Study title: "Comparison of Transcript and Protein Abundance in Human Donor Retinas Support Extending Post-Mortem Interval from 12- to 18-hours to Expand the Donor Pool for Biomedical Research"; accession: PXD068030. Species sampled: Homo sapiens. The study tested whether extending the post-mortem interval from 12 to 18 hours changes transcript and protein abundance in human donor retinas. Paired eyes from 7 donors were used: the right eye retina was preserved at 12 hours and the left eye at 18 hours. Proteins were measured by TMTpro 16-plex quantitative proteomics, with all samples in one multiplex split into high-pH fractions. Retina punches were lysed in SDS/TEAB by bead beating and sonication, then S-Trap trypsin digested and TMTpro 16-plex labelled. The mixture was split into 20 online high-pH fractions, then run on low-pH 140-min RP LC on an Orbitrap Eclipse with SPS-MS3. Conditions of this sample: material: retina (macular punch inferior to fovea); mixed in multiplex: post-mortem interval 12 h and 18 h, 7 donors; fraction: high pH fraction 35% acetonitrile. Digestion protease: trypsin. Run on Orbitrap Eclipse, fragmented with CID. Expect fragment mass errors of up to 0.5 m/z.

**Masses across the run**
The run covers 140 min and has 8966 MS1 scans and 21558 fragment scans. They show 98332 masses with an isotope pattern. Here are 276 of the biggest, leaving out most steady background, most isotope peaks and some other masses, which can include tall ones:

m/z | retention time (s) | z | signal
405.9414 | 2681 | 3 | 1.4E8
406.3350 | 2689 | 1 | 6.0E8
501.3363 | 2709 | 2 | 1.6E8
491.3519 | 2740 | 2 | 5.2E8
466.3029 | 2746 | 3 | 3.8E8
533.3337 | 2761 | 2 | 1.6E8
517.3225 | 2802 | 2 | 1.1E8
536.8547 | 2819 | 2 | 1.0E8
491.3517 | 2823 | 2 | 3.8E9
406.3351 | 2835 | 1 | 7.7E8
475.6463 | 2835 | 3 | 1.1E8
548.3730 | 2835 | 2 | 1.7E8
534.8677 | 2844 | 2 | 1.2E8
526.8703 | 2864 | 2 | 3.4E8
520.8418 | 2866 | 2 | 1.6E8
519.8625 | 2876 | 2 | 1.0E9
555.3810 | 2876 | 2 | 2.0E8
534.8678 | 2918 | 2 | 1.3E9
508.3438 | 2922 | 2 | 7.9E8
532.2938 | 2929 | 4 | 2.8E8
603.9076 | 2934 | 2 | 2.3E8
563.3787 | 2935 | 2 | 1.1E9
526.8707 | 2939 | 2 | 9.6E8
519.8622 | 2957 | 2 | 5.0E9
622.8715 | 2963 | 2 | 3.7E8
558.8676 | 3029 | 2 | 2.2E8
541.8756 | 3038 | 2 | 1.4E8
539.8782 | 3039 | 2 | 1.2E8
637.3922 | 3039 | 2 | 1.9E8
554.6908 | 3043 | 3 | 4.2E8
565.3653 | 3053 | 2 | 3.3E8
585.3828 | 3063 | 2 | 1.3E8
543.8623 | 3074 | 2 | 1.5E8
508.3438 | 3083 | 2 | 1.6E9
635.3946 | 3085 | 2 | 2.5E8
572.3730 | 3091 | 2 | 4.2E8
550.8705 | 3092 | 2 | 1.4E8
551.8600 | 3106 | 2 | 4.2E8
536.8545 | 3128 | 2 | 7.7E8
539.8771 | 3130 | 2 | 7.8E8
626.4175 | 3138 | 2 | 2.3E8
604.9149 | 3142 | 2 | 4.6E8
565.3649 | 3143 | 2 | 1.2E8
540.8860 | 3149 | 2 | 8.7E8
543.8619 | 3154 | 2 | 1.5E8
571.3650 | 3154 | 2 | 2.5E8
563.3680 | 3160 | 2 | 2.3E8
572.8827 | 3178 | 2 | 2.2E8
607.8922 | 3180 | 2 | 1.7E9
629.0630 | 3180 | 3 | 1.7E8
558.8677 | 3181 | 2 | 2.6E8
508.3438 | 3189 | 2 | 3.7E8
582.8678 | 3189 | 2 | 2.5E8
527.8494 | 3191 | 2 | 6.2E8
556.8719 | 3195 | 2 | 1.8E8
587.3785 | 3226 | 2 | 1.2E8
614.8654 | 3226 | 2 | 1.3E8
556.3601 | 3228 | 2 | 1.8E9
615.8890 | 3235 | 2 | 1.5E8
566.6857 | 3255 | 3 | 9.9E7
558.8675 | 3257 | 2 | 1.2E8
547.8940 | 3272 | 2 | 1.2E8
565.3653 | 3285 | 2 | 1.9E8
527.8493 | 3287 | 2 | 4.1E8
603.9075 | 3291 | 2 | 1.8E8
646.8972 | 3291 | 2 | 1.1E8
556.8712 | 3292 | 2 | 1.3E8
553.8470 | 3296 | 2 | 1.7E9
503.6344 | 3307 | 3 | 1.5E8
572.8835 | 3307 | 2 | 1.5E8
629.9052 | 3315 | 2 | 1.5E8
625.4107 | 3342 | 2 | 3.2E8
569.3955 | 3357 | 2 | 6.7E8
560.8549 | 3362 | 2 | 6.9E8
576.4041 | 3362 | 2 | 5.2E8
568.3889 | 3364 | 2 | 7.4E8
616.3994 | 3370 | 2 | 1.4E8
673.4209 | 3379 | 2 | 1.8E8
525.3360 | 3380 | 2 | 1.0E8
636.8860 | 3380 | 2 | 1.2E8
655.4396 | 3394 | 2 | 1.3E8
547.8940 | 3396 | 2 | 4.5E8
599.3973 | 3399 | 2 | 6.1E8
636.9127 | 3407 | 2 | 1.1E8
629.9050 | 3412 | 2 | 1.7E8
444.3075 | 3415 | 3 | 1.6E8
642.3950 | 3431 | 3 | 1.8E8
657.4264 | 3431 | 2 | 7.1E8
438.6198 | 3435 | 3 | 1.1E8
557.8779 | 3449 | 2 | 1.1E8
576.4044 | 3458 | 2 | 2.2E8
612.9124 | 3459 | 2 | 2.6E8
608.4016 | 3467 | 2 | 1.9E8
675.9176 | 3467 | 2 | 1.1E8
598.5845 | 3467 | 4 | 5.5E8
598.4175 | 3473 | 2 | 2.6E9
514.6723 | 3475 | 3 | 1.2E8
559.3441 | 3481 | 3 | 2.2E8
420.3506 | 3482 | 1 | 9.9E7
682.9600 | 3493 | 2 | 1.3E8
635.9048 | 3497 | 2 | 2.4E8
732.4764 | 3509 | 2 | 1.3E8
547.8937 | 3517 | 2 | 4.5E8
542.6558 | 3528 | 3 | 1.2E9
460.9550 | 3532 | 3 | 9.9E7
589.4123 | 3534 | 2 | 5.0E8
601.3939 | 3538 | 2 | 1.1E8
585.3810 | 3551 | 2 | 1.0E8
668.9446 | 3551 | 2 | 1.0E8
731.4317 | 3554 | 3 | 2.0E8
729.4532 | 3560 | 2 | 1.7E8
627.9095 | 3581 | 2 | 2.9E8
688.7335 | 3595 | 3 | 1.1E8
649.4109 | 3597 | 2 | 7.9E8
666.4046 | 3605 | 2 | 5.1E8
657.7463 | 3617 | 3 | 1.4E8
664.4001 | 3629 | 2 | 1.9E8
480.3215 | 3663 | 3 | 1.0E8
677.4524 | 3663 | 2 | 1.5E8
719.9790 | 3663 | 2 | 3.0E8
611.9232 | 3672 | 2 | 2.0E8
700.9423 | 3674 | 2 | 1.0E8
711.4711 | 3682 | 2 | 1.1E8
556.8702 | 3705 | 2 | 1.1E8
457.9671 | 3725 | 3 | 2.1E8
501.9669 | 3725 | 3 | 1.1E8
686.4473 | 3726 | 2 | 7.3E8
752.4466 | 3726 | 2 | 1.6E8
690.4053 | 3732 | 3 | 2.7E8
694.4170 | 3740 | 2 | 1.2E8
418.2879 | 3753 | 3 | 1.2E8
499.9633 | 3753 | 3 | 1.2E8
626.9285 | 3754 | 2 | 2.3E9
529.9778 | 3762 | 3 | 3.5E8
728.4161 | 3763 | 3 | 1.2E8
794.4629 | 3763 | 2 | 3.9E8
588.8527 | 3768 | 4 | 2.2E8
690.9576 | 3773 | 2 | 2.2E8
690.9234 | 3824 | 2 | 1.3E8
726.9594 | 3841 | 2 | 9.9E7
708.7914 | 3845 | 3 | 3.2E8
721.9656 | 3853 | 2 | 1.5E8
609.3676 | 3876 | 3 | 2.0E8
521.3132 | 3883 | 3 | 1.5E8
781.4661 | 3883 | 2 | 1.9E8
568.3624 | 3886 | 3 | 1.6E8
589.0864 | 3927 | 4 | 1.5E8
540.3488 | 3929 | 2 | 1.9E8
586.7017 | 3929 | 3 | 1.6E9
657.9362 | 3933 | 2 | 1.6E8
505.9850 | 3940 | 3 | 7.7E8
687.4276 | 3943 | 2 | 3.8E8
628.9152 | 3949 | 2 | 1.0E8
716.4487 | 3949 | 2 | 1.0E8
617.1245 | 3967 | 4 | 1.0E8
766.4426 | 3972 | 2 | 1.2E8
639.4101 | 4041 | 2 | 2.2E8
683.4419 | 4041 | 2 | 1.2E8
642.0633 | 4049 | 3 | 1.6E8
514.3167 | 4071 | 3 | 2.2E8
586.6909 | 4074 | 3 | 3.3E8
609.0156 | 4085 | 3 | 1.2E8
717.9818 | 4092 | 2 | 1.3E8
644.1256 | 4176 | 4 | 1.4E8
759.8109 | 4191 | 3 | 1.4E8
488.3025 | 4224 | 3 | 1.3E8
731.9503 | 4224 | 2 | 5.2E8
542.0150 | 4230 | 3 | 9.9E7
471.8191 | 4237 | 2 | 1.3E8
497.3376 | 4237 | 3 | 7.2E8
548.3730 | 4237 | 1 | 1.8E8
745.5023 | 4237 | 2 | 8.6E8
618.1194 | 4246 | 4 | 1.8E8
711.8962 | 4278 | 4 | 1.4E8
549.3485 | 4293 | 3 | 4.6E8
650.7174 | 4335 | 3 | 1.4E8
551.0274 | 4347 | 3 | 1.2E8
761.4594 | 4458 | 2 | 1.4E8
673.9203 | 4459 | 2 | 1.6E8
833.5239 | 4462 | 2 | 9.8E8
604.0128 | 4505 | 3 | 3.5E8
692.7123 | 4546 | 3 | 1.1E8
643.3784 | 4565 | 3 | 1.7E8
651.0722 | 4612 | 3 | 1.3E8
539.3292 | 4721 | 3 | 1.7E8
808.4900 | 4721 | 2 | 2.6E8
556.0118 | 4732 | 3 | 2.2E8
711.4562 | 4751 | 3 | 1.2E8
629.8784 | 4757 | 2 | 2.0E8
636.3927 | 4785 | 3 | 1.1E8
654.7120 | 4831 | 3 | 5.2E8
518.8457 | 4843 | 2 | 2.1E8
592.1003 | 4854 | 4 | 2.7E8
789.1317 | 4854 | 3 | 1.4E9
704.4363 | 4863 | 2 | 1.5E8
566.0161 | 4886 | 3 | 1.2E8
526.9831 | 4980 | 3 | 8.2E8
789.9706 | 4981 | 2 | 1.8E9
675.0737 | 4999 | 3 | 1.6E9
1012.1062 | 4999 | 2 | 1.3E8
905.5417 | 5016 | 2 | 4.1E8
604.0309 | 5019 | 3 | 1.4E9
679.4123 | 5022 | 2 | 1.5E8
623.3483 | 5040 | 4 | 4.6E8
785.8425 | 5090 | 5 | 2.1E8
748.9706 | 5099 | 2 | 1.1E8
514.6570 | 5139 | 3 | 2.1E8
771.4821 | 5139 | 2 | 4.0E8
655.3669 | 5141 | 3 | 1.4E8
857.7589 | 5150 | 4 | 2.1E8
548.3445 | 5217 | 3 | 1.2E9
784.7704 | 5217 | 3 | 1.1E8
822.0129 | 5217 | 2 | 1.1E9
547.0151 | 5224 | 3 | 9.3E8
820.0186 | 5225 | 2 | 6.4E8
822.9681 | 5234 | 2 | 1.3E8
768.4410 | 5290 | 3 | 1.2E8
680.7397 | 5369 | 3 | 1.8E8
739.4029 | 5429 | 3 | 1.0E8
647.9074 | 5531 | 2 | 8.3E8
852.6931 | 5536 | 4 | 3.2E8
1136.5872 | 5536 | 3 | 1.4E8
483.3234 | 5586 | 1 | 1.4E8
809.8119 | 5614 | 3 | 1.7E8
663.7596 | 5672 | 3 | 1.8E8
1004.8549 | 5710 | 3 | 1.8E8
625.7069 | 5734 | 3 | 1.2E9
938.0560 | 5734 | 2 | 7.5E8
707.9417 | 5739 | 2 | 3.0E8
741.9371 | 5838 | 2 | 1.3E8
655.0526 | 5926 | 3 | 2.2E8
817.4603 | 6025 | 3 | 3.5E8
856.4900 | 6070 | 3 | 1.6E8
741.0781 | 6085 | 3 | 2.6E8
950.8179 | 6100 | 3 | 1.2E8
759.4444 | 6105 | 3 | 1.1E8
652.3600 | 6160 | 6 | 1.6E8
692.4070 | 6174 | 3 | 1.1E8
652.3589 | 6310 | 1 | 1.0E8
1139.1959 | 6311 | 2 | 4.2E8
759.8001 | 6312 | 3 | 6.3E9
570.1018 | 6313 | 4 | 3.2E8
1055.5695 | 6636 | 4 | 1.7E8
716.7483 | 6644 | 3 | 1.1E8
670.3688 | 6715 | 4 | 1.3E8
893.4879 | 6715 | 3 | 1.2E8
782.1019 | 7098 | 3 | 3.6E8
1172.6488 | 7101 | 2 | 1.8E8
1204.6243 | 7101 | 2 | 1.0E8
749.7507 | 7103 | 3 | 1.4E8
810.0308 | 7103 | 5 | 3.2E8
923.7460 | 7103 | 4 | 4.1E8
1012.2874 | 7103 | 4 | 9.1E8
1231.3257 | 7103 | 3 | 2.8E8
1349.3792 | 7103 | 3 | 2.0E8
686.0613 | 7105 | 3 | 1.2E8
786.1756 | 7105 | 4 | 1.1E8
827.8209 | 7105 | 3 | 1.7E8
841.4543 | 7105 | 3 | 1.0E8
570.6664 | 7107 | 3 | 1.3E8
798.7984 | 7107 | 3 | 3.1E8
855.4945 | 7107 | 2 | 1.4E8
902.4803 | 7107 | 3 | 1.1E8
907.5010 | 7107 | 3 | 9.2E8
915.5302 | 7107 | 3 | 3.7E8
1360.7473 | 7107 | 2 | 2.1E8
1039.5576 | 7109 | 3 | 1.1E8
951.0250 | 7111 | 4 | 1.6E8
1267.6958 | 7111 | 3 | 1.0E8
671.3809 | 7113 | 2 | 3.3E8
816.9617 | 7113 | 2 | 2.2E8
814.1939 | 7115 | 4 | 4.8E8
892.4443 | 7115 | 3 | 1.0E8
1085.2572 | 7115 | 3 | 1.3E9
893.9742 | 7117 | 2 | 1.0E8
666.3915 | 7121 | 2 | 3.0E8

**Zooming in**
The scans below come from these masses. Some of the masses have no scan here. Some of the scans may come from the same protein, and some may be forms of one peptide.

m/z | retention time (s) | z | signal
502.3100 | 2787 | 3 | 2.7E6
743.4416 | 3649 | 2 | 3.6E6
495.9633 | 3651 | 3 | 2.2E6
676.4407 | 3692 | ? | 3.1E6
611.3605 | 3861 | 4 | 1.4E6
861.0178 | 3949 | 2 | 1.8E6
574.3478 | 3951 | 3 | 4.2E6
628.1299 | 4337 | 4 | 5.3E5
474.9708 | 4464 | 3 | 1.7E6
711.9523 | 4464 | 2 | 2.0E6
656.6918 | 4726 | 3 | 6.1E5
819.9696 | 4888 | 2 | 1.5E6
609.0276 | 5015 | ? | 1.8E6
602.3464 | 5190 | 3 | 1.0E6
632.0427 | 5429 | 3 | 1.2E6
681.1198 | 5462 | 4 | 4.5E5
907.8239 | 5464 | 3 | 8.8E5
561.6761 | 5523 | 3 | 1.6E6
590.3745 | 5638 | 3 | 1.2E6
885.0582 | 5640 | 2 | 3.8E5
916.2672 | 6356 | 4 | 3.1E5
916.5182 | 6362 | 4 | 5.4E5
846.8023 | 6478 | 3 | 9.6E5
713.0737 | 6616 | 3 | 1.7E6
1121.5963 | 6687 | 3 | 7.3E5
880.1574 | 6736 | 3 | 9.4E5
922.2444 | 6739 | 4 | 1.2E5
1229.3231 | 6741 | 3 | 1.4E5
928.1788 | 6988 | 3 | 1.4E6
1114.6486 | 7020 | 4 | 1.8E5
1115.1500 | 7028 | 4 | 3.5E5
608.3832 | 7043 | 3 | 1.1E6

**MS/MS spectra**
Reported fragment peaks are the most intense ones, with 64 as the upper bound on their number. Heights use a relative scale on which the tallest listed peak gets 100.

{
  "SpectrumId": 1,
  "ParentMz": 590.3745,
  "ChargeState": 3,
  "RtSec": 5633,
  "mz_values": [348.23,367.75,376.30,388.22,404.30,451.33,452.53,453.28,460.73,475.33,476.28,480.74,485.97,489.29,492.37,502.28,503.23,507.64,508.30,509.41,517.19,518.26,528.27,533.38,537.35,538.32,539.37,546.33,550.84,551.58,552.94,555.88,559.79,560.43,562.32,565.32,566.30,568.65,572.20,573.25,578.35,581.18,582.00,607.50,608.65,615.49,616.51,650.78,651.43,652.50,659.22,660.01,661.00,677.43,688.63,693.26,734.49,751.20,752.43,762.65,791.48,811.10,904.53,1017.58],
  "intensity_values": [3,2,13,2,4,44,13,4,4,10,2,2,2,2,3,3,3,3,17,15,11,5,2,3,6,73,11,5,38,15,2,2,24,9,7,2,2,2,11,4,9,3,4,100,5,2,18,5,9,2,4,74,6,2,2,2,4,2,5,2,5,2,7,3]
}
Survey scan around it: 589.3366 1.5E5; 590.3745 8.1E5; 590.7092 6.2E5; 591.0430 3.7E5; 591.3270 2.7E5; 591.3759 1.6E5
Rank 1: (tmtpro)-FLPEIITLSK(tmtpro) [99%]
What each peak is:
y1	451.33
y1 iso1	452.53
a2	537.35
y2	538.32
y2 iso1	539.37
b7-H2O++	550.84
b7++	559.79
b2	565.32
b8-H2O++	607.50
b8++	616.51
y3	651.43
y3 iso1	652.50
y4-H2O	734.49
y4	752.43
b4	791.48
b5	904.53
b6	1017.58

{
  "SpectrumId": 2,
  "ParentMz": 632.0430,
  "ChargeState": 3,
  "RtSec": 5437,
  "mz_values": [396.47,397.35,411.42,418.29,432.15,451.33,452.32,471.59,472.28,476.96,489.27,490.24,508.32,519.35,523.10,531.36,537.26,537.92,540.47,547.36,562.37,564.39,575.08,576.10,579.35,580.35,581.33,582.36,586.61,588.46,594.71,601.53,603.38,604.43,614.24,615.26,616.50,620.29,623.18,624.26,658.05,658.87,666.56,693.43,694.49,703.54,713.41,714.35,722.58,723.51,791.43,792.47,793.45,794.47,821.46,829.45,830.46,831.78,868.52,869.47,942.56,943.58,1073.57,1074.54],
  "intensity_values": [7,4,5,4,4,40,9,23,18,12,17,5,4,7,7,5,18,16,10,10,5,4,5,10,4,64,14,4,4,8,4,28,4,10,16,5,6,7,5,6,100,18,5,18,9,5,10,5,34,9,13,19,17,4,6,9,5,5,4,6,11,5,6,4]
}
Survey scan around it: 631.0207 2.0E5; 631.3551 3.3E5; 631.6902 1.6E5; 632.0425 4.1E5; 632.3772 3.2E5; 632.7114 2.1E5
Rank 1: (tmtpro)-LAPGWLMQLEK(tmtpro) [99%]
What each peak is:
b1	418.29
y1	451.33
y1 iso1	452.32
b6++ or b2-NH3	472.28
y5++	476.96
b2	489.27
b2 iso1	490.24
b7++	537.26
y2-H2O	562.37
y2	580.35
y2 iso1	581.33
b8++	601.53
b9++	658.05
y3	693.43
y3 iso1	694.49
y9++	703.54
b10-H2O++	713.41
b10++	722.58
y4	821.46
b5	829.45
b5 iso1	830.46
b6	942.56
b6 iso1	943.58
b7	1073.57
b7 iso1	1074.54

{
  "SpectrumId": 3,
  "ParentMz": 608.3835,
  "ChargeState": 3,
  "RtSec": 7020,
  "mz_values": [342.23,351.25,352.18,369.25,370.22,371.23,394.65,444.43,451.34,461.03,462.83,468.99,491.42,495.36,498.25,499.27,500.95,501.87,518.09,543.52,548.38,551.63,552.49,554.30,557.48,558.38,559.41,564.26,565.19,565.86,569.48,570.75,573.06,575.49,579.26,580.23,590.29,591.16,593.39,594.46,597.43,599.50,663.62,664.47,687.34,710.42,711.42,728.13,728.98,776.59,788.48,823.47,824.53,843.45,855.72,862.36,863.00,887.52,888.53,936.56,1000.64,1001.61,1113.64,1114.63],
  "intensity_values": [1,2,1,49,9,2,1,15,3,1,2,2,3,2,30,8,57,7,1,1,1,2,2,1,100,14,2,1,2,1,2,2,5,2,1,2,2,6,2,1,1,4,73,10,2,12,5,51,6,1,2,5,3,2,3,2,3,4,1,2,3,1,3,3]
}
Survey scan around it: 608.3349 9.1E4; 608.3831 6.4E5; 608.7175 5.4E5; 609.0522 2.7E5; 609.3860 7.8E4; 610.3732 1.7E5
Rank 1: (tmtpro)-LLEQVLLVLEPPR [99%]
What each peak is:
y3	369.25
y3 iso1	370.22
b5++	444.43
y8++	468.99
y4	498.25
y4 iso1	499.27
b6++	500.95
b7++	557.48
b9++	663.62
y6	710.42
y6 iso1	711.42
b10++	728.13
b4	788.48
y7	823.47
y7 iso1	824.53
b5	887.52
b5 iso1	888.53
b6	1000.64
b6 iso1	1001.61
b7	1113.64

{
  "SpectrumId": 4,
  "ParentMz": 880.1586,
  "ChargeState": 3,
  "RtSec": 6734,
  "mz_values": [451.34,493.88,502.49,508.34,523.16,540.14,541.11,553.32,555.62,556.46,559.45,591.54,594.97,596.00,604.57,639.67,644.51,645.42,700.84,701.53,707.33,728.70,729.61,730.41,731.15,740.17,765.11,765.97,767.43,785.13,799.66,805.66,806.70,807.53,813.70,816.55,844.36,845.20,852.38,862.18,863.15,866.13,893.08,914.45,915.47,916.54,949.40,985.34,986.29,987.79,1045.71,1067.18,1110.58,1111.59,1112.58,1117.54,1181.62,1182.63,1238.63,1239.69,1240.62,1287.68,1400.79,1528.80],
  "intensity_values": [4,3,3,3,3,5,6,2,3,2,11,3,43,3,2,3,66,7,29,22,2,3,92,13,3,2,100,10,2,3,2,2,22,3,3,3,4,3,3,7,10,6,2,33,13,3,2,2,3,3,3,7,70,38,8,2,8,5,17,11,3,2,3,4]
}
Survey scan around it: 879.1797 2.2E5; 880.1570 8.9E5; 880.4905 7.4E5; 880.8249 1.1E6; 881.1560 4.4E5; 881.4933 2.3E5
Rank 1: (tmtpro)-TDPWSLLAVLGAPVPSDLQAQR [90%]
What each peak is:
b7++	559.45
y11++	591.54
b8++	594.97
b9++	644.51
b10++	700.84
b11++	729.61
y6	730.41
b12++	765.11
b14++	863.15
y8	914.45
y8 iso1	915.47
y10	1110.58
y10 iso1	1111.59
b7	1117.54
y11	1181.62
y11 iso1	1182.63
y12	1238.63
y12 iso1	1239.69
b9	1287.68
b10	1400.79
b12	1528.80

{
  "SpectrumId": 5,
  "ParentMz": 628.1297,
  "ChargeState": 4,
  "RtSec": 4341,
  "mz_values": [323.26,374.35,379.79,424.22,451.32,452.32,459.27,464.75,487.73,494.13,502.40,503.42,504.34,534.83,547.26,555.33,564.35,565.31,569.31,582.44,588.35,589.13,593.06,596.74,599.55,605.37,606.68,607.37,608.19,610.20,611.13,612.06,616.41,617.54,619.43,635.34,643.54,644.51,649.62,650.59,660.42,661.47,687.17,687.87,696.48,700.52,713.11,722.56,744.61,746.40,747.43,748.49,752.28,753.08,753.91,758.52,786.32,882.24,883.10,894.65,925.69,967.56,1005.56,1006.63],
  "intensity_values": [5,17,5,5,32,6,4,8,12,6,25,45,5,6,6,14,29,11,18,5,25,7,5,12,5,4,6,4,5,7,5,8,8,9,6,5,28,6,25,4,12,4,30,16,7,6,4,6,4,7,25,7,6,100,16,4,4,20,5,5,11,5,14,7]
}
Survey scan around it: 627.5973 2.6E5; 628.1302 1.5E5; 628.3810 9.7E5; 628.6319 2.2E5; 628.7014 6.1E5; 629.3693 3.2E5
Rank 1: (tmtpro)-QNISPDK(tmtpro)IPWSALK(tmtpro) [99%]
What each peak is:
b4++	374.35
y1	451.32
y1 iso1	452.32
y6++	503.42
b2	547.26
y2	564.35
y2 iso1	565.31
y10+++	588.35
y11+++ or y3-H2O	617.54
y3	635.34
b3	660.42
b3 iso1	661.47
b7++	696.48
y4	722.56
b4	747.43
b4 iso1	748.49
b8++	753.08
y10++	882.24
b10++	894.65
y11++	925.69
y6	1005.56
y6 iso1	1006.63

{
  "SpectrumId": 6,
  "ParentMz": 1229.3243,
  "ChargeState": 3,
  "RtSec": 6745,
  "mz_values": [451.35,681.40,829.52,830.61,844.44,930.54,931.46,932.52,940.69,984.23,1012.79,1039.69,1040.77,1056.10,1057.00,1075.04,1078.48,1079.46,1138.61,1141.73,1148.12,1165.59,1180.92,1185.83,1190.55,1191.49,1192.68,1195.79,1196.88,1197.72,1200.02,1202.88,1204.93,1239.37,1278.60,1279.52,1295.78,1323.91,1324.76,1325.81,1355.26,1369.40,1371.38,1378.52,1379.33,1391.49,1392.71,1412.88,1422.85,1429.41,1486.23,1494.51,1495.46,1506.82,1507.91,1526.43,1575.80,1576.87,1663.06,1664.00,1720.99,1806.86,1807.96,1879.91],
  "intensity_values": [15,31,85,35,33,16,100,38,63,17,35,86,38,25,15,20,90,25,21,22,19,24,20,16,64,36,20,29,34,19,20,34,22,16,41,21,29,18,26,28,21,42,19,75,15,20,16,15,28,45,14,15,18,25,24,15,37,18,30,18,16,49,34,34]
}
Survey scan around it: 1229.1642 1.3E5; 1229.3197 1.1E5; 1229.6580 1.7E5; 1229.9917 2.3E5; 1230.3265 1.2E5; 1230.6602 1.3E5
Rank 1: (tmtpro)-LLGQLPISAQSYSGSPYLDLSLFSYDDK(tmtpro) [99%]
What each peak is:
y1	451.35
y3	681.40
b5	829.52
b5 iso1	830.61
y4	844.44
y5	931.46
y5 iso1	932.52
y13++	940.69
y14++	984.23
y15++	1012.79
b7	1039.69
b7 iso1	1040.77
y16++	1056.10
y6	1078.48
y6 iso1	1079.46
b19++	1148.12
y18++	1180.92
b20-H2O++	1195.79
b20++	1204.93
b21-H2O++	1239.37
y8	1278.60
y8 iso1	1279.52
b22-H2O++	1295.78
y21++	1323.91
b10	1325.81
b23-H2O++	1369.40
b23++	1378.52
b11 or b24-H2O++	1412.88
y23++	1429.41
y24++	1486.23
b25-H2O++	1494.51
y10	1506.82
y10 iso1	1507.91
b12	1575.80
b12 iso1	1576.87
b15	1806.86
b15 iso1	1807.96
y13	1879.91

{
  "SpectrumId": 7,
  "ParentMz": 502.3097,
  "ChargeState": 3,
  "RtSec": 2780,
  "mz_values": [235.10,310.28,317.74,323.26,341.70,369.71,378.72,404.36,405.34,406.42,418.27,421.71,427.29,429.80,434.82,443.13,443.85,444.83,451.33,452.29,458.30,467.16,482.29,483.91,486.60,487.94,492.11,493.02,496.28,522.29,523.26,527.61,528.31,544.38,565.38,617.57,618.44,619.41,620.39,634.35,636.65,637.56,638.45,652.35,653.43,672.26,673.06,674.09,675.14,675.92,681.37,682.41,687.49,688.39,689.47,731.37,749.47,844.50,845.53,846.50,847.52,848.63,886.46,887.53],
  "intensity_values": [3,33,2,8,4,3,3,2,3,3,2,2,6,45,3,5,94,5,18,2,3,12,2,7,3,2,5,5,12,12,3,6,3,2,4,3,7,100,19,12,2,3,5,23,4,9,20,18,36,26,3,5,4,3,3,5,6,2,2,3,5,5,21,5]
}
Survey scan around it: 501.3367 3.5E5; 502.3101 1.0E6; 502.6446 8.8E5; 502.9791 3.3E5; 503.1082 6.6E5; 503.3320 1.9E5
Rank 1: (tmtpro)-IFSPHPAK(tmtpro) [98%]
What each peak is:
y3++	310.28
y4++	378.72
b1	418.27
y5++	427.29
b5++	443.85
y1	451.33
y1 iso1	452.29
precursor-H2O+++	496.28
y2	522.29
y2 iso1	523.26
y7++	544.38
b2	565.38
y3	619.41
y3 iso1	620.39
b3-H2O	634.35
b3	652.35
b3 iso1	653.43
b4	749.47
b5	886.46
b5 iso1	887.53

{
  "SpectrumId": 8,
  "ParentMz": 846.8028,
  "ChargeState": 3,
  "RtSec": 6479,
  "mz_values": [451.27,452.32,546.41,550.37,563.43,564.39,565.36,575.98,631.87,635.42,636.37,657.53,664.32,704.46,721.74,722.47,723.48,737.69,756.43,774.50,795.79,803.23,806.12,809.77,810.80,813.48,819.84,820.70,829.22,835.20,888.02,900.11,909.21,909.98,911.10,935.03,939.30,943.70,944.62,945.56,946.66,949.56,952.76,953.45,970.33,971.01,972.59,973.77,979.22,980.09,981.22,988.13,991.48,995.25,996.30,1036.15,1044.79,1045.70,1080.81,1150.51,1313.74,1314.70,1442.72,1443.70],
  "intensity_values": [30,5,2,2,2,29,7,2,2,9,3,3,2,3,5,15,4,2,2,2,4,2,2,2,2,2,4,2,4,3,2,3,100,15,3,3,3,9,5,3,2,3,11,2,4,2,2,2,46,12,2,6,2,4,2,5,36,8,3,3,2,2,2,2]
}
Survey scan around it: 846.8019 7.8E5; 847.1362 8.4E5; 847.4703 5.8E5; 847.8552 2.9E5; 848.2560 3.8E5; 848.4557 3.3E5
Rank 1: (tmtpro)-VLFWDNAYEFNLSALK(tmtpro) [99%]
What each peak is:
y1	451.27
y1 iso1	452.32
y2	564.39
y2 iso1	565.36
y3	635.42
b8++	657.53
b3	664.32
y4-H2O	704.46
y4	722.47
y4 iso1	723.48
b12++	909.21
b13-H2O++	943.70
y6	949.56
b13++	952.76
b14-H2O++	979.22
b14++	988.13
b15++	1044.79
b7	1150.51
b8	1313.74
b8 iso1	1314.70
b9	1442.72
b9 iso1	1443.70

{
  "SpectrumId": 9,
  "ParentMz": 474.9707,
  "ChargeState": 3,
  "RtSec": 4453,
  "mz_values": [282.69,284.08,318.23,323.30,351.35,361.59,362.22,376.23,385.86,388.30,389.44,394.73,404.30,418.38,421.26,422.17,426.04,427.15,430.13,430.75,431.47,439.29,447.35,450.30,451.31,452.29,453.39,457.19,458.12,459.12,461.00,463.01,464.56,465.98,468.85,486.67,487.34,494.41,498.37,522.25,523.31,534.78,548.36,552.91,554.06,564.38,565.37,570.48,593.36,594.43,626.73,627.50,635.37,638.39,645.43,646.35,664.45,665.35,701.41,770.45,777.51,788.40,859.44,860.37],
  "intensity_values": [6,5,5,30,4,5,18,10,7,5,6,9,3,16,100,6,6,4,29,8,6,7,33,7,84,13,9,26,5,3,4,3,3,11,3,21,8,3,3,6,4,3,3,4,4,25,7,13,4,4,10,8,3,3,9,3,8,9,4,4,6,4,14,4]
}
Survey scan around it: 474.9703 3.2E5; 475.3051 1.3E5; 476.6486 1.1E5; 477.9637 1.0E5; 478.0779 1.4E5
Relative to scan 5, this peptide measures about 1086.60 Da lighter. Recurring here: that scan's y1, y2 and y3.
Rank 1: (tmtpro)-IPWSALK(tmtpro) [95%]
What each peak is:
y4++	362.22
b4++	394.73
b1	418.38
b5-H2O++	421.26
b5++	430.13
y1	451.31
y1 iso1	452.29
b6++	486.67
y2	564.38
y2 iso1	565.37
y3	635.37
b3	701.41
b4	788.40
b5	859.44
b5 iso1	860.37

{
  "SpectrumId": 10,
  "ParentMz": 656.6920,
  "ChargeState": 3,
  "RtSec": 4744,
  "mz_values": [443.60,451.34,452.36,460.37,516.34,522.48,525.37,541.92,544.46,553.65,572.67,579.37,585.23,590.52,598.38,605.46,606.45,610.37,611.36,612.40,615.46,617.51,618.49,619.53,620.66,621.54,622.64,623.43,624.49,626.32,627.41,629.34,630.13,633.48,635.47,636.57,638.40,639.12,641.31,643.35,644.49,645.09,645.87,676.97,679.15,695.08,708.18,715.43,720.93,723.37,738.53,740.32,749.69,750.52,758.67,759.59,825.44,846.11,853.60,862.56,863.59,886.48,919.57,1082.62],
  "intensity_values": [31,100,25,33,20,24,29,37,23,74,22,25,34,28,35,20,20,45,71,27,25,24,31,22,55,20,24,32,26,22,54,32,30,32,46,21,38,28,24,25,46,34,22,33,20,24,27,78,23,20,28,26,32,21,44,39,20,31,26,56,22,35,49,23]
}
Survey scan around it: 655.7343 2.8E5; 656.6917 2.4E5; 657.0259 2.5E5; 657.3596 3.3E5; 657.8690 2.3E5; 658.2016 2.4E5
Rank 1: (tmtpro)-VVLVFGYN(deam)C(cam)C(cam)K(tmtpro) [99%]
What each peak is:
y1	451.34
y1 iso1	452.36
b6++	460.37
y5++	525.37
b7++	541.92
y6++	553.65
b8-H2O++	590.52
b3-H2O	598.38
y2	611.36
y2 iso1	612.40
y7++	627.41
y8++	676.97
b4	715.43
b5	862.56
b5 iso1	863.59
y4	886.48
b6	919.57
b7	1082.62

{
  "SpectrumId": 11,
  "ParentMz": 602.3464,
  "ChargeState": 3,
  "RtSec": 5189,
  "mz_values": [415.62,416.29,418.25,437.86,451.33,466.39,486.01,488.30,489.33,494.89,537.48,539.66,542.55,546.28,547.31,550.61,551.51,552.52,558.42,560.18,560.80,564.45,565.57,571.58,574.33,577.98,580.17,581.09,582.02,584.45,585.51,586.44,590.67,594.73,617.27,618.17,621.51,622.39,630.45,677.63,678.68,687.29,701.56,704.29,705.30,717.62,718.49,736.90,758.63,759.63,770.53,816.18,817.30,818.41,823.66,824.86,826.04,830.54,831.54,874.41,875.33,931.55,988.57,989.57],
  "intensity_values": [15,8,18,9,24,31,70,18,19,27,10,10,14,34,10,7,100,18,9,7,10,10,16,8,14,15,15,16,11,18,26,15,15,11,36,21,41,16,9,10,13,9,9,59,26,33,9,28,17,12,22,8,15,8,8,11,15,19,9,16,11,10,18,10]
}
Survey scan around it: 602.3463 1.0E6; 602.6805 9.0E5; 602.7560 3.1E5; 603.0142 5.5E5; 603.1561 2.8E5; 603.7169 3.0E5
Rank 1: (tmtpro)-WLLLTGISAQQN(deam)R [75%]; or (tmtpro)-WLLLTGISAQQ(deam)NR [20%]
What each peak is (best match):
y3	418.25
y8++	437.86
b5++	466.39
b6-H2O++	486.01
y9++	488.30
b6++	494.89
y4	546.28
y4 iso1	547.31
b7++	551.51
y5	617.27
b9-H2O++	621.51
b9++	630.45
y6	704.29
y6 iso1	705.30
b11++	758.63
b12++	816.18
b4	830.54
b4 iso1	831.54
y8	874.41
y8 iso1	875.33
b5	931.55
b6	988.57
b6 iso1	989.57

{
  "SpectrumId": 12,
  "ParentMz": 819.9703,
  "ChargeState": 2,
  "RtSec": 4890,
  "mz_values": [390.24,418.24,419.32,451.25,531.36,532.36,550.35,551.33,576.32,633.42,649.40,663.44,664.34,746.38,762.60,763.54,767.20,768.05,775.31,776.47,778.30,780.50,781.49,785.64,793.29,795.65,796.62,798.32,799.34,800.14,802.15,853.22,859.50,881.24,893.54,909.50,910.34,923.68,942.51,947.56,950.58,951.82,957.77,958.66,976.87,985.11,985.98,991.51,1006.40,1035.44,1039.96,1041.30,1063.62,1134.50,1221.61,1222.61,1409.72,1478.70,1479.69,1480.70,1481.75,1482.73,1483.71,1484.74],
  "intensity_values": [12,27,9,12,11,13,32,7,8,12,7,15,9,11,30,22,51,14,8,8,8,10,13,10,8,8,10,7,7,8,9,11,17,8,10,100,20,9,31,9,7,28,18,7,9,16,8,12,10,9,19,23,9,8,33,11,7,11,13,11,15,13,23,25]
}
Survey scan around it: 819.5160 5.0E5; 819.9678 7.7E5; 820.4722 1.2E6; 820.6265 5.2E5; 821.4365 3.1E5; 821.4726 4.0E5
Rank 1: (tmtpro)-ISQFLGIC(cam)IQR [99%]
What each peak is:
a1	390.24
b1	418.24
b1 iso1	419.32
y4	576.32
b3	633.42
y6	746.38
b4-H2O	762.60
b4	780.50
y7	859.50
b5	893.54
b6	950.58
y8	1006.40
b7	1063.62
y9	1134.50
y10	1221.61
y10 iso1	1222.61

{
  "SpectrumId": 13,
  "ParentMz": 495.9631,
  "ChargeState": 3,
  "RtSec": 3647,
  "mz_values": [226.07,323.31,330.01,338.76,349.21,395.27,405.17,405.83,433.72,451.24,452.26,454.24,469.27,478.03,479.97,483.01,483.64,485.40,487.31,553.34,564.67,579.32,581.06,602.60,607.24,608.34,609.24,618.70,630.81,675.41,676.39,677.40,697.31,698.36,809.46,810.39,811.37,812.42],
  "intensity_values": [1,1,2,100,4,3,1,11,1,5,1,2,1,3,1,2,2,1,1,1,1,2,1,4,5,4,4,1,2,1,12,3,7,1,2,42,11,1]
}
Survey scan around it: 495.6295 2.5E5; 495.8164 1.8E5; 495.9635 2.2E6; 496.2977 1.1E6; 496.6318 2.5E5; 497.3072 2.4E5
Rank 1: (tmtpro)-NMFLPQK(tmtpro) [99%]
What each peak is:
y3++	338.76
b3++	349.21
y4++	395.27
b4++	405.83
y1	451.24
y1 iso1	452.26
y3	676.39
y3 iso1	677.40
b3	697.31
b3 iso1	698.36
b4	810.39
b4 iso1	811.37

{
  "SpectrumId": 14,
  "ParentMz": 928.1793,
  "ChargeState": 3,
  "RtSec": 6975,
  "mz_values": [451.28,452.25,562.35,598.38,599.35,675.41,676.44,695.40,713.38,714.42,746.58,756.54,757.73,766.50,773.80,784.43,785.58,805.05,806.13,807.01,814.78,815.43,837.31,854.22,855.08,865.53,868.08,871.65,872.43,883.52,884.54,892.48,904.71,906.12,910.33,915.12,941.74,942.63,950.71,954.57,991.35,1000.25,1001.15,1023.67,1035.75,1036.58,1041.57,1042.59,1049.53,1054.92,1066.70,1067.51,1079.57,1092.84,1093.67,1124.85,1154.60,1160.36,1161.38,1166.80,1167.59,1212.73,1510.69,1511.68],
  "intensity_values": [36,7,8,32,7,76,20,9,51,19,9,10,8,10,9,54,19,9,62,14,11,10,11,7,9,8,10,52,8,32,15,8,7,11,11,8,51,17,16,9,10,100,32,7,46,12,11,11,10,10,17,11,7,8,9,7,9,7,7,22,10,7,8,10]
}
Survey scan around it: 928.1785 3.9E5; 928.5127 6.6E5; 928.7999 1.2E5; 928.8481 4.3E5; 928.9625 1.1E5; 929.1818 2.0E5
Rank 1: (tmtpro)-SGIIPGSYSFESVLSAVADFK(tmtpro) [99%]
What each peak is:
y1	451.28
y1 iso1	452.25
b3	562.35
y2	598.38
y2 iso1	599.35
b4	675.41
b4 iso1	676.44
y3-H2O	695.40
y3	713.38
y3 iso1	714.42
b12-H2O++	756.54
y4-H2O	766.50
y4	784.43
y4 iso1	785.58
b13-H2O++	806.13
b13++	814.78
y5-H2O	865.53
b14++	871.65
y5	883.52
y5 iso1	884.54
b15-H2O++	906.12
b15++	915.12
b16-H2O++	941.74
b16++	950.71
y6	954.57
b17++	1000.25
y7-H2O	1023.67
b18++	1035.75
y7	1041.57
y17++	1054.92
b8	1079.57
y8	1154.60
b20++	1166.80

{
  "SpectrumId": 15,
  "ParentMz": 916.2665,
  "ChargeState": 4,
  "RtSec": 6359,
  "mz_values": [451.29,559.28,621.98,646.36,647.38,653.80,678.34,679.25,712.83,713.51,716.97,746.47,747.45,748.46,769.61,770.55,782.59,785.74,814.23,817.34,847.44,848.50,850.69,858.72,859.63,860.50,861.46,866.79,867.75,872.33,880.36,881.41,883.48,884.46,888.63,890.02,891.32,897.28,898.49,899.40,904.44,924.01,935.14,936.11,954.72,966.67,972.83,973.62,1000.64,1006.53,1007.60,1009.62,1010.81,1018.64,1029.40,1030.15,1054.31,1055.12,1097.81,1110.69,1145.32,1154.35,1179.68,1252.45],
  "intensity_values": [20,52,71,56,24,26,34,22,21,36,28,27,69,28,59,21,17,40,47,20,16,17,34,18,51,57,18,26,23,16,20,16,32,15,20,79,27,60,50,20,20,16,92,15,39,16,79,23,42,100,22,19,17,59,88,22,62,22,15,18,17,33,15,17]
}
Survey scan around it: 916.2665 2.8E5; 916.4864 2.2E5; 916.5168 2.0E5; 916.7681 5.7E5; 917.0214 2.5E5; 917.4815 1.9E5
Rank 1: (tmtpro)-SLGALTGPQLLSLAQSPAGSHVLDAILTSPSVTR [90%]
What each peak is:
y5	559.28
y6	646.36
y6 iso1	647.38
b5	746.47
y7	747.45
y7 iso1	748.46
b6	847.44
y8	860.50
y8 iso1	861.46
b7	904.44
y19++	954.72
y20++	1018.64
y21++	1054.31
y22++	1110.69
y23++	1154.35
b23++	1252.45

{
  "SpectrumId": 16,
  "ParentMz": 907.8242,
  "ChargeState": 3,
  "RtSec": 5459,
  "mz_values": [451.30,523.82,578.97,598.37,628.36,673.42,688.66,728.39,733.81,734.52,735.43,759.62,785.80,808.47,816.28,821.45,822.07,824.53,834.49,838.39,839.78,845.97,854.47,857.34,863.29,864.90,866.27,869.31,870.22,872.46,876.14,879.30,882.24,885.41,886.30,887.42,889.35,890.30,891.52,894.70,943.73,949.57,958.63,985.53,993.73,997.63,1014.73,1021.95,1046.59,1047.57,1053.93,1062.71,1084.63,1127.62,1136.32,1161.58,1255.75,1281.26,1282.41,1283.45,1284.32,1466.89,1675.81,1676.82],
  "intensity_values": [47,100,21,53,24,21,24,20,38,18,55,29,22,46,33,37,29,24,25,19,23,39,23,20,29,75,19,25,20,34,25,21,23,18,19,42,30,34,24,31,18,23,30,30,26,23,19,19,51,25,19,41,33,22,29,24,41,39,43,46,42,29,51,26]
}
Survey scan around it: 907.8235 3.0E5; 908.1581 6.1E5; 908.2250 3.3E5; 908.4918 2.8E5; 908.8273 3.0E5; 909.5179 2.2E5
Rank 1: (tmtpro)-YFLGSIVNFSQDPDVHFK(tmtpro) [99%]
What each peak is:
y1	451.30
y6++	523.82
y2	598.37
b9++	673.42
y9++	688.66
b3	728.39
y3	735.43
y4	834.49
b12++	838.39
b5-H2O	854.47
y12++	869.31
b5	872.46
b13++	887.42
y5	949.57
b6	985.53
y15++	997.63
y6	1046.59
y6 iso1	1047.57
b16++	1062.71
b7	1084.63
b17++	1136.32
y7	1161.58
b12	1675.81
b12 iso1	1676.82

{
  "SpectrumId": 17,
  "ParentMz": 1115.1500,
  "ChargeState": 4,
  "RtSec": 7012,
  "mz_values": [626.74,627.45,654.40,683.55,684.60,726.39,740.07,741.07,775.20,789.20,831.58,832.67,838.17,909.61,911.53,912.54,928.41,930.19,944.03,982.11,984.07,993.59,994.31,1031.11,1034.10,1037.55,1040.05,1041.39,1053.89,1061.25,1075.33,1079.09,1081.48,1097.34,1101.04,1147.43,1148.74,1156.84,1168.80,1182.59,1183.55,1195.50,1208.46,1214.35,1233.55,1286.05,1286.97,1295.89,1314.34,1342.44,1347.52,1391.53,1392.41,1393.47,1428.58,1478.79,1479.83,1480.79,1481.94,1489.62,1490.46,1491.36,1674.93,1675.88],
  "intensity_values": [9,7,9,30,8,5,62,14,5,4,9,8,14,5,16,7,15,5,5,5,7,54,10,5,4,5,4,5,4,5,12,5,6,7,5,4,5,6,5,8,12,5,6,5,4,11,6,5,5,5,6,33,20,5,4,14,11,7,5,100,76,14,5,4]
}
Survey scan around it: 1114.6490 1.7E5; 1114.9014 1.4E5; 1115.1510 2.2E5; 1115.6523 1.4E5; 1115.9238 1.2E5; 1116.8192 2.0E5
Rank 1: (tmtpro)-HIVWAPEDLLPVPLPK(tmtpro)PDPVSSINLPLPPLIADQR picked at isotope +2 [90%]
What each peak is:
b8++	626.74
b3	654.40
b9++	683.55
b10++	740.07
b12++ or b17+++	838.17
y8	909.61
b5	911.53
b5 iso1	912.54
y25+++	993.59
b24+++	1075.33
y21++	1286.05
y23++	1391.53
b10	1478.79
b10 iso1	1479.83
y25++	1489.62
b12	1674.93
b12 iso1	1675.88

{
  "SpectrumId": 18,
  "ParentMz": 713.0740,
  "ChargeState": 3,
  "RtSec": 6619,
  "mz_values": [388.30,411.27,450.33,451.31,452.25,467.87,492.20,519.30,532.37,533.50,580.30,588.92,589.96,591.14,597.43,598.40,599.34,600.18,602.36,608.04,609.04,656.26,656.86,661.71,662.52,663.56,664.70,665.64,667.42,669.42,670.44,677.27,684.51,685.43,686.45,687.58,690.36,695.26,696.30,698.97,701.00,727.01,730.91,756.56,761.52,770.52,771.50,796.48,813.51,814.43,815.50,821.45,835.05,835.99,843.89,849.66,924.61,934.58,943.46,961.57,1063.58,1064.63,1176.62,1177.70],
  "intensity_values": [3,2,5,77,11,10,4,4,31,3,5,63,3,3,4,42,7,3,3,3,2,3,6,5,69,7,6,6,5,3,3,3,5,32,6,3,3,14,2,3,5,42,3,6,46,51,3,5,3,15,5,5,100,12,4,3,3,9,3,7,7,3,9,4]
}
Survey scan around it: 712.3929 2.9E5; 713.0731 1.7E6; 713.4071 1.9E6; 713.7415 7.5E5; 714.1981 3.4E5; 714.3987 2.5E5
Rank 1: (tmtpro)-STQSLIELFESFK(tmtpro) [99%]
What each peak is:
y1	451.31
y1 iso1	452.25
b6++	467.87
b7++	532.37
b8++	588.92
y2	598.40
y2 iso1	599.34
y7++	602.36
b9++	662.52
y3-H2O	667.42
y3	685.43
y3 iso1	686.45
b4-H2O	690.36
b10++	727.01
b11-H2O++	761.52
b11++	770.52
y4-H2O	796.48
y4	814.43
y4 iso1	815.50
b5	821.45
b12-H2O++	835.05
b6	934.58
y5	961.57
b7	1063.58
b7 iso1	1064.63
b8	1176.62
b8 iso1	1177.70

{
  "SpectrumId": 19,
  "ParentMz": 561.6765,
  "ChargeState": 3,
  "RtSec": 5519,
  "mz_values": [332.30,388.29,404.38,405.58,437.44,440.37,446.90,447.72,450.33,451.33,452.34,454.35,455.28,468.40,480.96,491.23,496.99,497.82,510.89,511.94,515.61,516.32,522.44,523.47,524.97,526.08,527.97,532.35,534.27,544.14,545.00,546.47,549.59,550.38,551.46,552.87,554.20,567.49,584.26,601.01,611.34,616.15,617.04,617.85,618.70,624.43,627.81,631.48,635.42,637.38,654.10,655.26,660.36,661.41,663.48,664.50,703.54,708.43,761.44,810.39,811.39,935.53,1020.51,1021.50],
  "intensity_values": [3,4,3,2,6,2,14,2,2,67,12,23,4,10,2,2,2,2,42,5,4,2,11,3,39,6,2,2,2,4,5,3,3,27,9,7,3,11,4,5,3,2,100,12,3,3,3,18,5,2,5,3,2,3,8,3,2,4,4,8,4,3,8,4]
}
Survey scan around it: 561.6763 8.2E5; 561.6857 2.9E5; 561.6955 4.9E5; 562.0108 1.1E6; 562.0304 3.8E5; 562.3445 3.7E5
Rank 1: (tmtpro)-ASSLEDLVLK(tmtpro) [70%]; or anything else [30%]
What each peak is:
y1	451.33
y1 iso1	452.34
b6++	454.35
y6++ or b7++	510.89
a3	522.44
b3	550.38
b3 iso1	551.46
y7++	567.49
b9++	617.04

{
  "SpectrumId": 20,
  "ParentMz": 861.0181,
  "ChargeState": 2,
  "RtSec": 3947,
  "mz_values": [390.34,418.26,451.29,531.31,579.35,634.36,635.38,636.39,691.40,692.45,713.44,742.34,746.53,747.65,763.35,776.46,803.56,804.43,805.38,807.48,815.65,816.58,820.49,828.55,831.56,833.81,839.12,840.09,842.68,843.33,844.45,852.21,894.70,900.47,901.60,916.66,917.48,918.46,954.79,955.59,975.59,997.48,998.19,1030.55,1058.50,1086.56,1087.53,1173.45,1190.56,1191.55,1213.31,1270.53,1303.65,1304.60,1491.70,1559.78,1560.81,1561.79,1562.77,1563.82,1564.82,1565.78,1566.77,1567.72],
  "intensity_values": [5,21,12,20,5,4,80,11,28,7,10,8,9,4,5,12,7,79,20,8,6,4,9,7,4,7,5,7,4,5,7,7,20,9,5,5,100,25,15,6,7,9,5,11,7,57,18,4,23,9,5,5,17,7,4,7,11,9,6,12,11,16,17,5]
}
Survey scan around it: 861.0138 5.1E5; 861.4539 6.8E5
Rank 1: (tmtpro)-LIC(cam)LPGQPSK(tmtpro) [99%]
What each peak is:
a1	390.34
b1	418.26
y1	451.29
b2	531.31
y3	635.38
y3 iso1	636.39
b3	691.40
b3 iso1	692.45
y4	763.35
a4	776.46
b4	804.43
b4 iso1	805.38
y5	820.49
y6-NH3	900.47
y6	917.48
y6 iso1	918.46
y7	1030.55
a7	1058.50
b7	1086.56
b7 iso1	1087.53
y8	1190.56
y8 iso1	1191.55
b9	1270.53
y9	1303.65
y9 iso1	1304.60

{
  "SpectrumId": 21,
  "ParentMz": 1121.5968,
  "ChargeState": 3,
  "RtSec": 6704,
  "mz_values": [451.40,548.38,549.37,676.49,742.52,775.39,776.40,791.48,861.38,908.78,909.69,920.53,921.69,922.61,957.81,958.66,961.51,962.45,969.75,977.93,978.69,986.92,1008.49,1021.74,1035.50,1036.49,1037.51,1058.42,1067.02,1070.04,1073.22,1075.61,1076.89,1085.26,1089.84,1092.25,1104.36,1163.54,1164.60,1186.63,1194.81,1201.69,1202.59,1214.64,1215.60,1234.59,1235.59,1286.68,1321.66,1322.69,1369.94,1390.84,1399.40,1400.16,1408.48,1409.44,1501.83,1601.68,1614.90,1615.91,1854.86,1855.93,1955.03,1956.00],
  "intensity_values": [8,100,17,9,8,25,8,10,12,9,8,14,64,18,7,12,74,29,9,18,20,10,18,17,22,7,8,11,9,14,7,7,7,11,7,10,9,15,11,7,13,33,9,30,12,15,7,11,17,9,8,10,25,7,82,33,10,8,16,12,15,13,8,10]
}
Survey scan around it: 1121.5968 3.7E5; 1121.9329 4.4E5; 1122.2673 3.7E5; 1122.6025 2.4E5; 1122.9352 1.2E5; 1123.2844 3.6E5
Rank 1: (tmtpro)-SSPAQWPGVSSLINLLSSAQDEDQPK(tmtpro) [99%]
What each peak is:
y1	451.40
y2	548.38
y2 iso1	549.37
y3	676.49
b5	775.39
b5 iso1	776.40
y4	791.48
y5	920.53
b15++	921.69
b6	961.51
b6 iso1	962.45
b16++	977.93
b17++	1021.74
y6	1035.50
y6 iso1	1036.49
b7	1058.42
y7	1163.54
a9	1186.63
y20++	1201.69
b9	1214.64
b9 iso1	1215.60
y8	1234.59
y8 iso1	1235.59
b22++	1286.68
y9	1321.66
y9 iso1	1322.69
b24-H2O++	1399.40
b24++	1408.48
b12	1501.83
b13	1614.90
b13 iso1	1615.91
b16	1955.03
b16 iso1	1956.00

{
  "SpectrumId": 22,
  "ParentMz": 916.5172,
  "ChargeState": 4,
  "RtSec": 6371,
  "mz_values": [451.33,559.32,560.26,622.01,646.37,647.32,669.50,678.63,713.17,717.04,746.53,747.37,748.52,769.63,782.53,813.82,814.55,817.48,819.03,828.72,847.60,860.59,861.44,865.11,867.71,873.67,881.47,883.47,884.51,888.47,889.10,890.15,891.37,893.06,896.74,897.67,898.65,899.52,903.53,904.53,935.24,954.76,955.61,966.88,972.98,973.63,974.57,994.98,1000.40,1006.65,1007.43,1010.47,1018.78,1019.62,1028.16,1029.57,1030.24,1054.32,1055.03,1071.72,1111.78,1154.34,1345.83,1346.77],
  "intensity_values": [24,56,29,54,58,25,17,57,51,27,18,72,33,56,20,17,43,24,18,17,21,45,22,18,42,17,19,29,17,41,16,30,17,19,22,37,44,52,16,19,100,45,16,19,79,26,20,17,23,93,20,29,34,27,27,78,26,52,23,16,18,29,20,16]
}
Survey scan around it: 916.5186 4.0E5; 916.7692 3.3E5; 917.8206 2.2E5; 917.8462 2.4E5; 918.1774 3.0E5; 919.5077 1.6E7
Rank 1: (tmtpro)-SLGALTGPQLLSLAQSPAGSHVLDAILTSPSVTR picked at isotope +1 [85%]; or anything else [15%]
What each peak is:
y5	559.32
y6	646.37
y6 iso1	647.32
b5	746.53
y7	747.37
y7 iso1	748.52
b6	847.60
y8	860.59
y8 iso1	861.44
b7	904.53
y19++	954.76
y29+++	972.98
y9	973.63
y9 iso1	974.57
y20++	1018.78
y21++	1054.32
y23++	1154.34

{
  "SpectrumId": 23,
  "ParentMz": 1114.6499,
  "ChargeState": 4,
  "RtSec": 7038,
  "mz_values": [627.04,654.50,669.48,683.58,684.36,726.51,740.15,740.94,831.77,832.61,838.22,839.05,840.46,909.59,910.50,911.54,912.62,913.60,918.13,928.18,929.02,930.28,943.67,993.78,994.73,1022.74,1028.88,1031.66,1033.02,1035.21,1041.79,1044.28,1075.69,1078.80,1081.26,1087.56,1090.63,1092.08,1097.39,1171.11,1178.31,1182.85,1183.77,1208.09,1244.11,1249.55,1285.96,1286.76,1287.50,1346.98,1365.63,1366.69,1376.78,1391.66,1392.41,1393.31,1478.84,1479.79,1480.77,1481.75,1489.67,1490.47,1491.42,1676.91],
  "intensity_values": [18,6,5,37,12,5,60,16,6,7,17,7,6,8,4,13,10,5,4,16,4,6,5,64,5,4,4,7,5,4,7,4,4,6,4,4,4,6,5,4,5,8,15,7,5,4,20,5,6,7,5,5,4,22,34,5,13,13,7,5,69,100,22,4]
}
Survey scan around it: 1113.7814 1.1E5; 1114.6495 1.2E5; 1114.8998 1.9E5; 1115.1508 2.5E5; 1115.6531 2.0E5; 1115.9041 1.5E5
Rank 1: (tmtpro)-HIVWAPEDLLPVPLPK(tmtpro)PDPVSSINLPLPPLIADQR [90%]
What each peak is:
b8++	627.04
b3	654.50
b9++	683.58
b10++	740.15
b12++ or b17+++	838.22
b4	840.46
y8	909.59
y8 iso1	910.50
b5	911.54
b5 iso1	912.62
y23+++	928.18
y9	1022.74
y23++	1391.66
b10	1478.84
b10 iso1	1479.79
y25++	1489.67

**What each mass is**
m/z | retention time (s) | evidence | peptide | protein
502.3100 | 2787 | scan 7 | (tmtpro)-IFSPHPAK(tmtpro) | BBS9
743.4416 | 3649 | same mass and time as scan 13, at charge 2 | (tmtpro)-NMFLPQK(tmtpro) | CUL5
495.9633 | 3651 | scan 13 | (tmtpro)-NMFLPQK(tmtpro) | CUL5
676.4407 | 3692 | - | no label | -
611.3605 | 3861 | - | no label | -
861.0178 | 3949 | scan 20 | (tmtpro)-LIC(cam)LPGQPSK(tmtpro) | BBS9
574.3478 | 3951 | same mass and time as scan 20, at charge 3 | (tmtpro)-LIC(cam)LPGQPSK(tmtpro) | BBS9
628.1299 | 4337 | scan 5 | (tmtpro)-QNISPDK(tmtpro)IPWSALK(tmtpro) | DYNC1H1
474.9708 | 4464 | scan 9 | (tmtpro)-IPWSALK(tmtpro) | DYNC1H1
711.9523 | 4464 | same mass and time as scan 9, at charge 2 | (tmtpro)-IPWSALK(tmtpro) | DYNC1H1
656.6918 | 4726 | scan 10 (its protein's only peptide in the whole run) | (tmtpro)-VVLVFGYN(deam)C(cam)C(cam)K(tmtpro) | FBXO22 (rests on one peptide)
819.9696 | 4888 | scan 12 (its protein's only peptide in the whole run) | (tmtpro)-ISQFLGIC(cam)IQR | MRPL19 (rests on one peptide)
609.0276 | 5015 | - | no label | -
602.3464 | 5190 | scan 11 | (tmtpro)-WLLLTGISAQQN(deam)R (site uncertain) | CLTC
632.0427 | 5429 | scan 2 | (tmtpro)-LAPGWLMQLEK(tmtpro) | DYNC1H1
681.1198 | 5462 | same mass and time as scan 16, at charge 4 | (tmtpro)-YFLGSIVNFSQDPDVHFK(tmtpro) | CLTC
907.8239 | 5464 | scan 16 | (tmtpro)-YFLGSIVNFSQDPDVHFK(tmtpro) | CLTC
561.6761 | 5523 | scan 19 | (tmtpro)-ASSLEDLVLK(tmtpro) (uncertain) | SKIC2, if the peptide is right
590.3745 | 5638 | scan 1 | (tmtpro)-FLPEIITLSK(tmtpro) | DYNC1H1
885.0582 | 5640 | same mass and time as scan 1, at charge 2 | (tmtpro)-FLPEIITLSK(tmtpro) | DYNC1H1
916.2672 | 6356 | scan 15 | (tmtpro)-SLGALTGPQLLSLAQSPAGSHVLDAILTSPSVTR | NOP9
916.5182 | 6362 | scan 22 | (tmtpro)-SLGALTGPQLLSLAQSPAGSHVLDAILTSPSVTR picked at isotope +1 | NOP9
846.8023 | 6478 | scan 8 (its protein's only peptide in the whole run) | (tmtpro)-VLFWDNAYEFNLSALK(tmtpro) | PRMT2 (rests on one peptide)
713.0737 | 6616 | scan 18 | (tmtpro)-STQSLIELFESFK(tmtpro) | CLTC
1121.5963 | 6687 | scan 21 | (tmtpro)-SSPAQWPGVSSLINLLSSAQDEDQPK(tmtpro) | DMXL2
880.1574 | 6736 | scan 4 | (tmtpro)-TDPWSLLAVLGAPVPSDLQAQR | SKIC2
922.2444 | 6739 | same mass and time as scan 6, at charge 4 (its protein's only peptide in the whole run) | (tmtpro)-LLGQLPISAQSYSGSPYLDLSLFSYDDK(tmtpro) | DET1 (rests on one peptide)
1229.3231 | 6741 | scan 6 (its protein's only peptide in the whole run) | (tmtpro)-LLGQLPISAQSYSGSPYLDLSLFSYDDK(tmtpro) | DET1 (rests on one peptide)
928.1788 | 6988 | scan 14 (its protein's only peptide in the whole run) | (tmtpro)-SGIIPGSYSFESVLSAVADFK(tmtpro) | UBR3 (rests on one peptide)
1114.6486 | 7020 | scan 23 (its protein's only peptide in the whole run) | (tmtpro)-HIVWAPEDLLPVPLPK(tmtpro)PDPVSSINLPLPPLIADQR | ZC3H6 (rests on one peptide)
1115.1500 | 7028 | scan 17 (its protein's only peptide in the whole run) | (tmtpro)-HIVWAPEDLLPVPLPK(tmtpro)PDPVSSINLPLPPLIADQR picked at isotope +2 | ZC3H6 (rests on one peptide)
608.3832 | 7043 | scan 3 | (tmtpro)-LLEQVLLVLEPPR | NOP9

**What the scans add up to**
- Scans 1, 2, 5 and 9: 4 peptides of Cytoplasmic dynein 1 heavy chain 1 (DYNC1H1, Q14204). These scans cover residues 739-748, 4101-4111 and 4231-4244 of its 4646 residues.
- Scans 3, 15 and 22: 2 peptides of Nucleolar protein 9 (NOP9, Q86U38). These scans cover residues 331-343 and 505-538 of its 636 residues.
- Scans 7 and 20: 2 peptides of Protein PTHB1 (BBS9, Q3SYG4). These scans cover residues 51-58 and 533-542 of its 887 residues.
- Scans 11, 16 and 18: 3 peptides of Clathrin heavy chain 1 (CLTC, Q00610). These scans cover residues 164-176, 694-706 and 713-730 of its 1675 residues.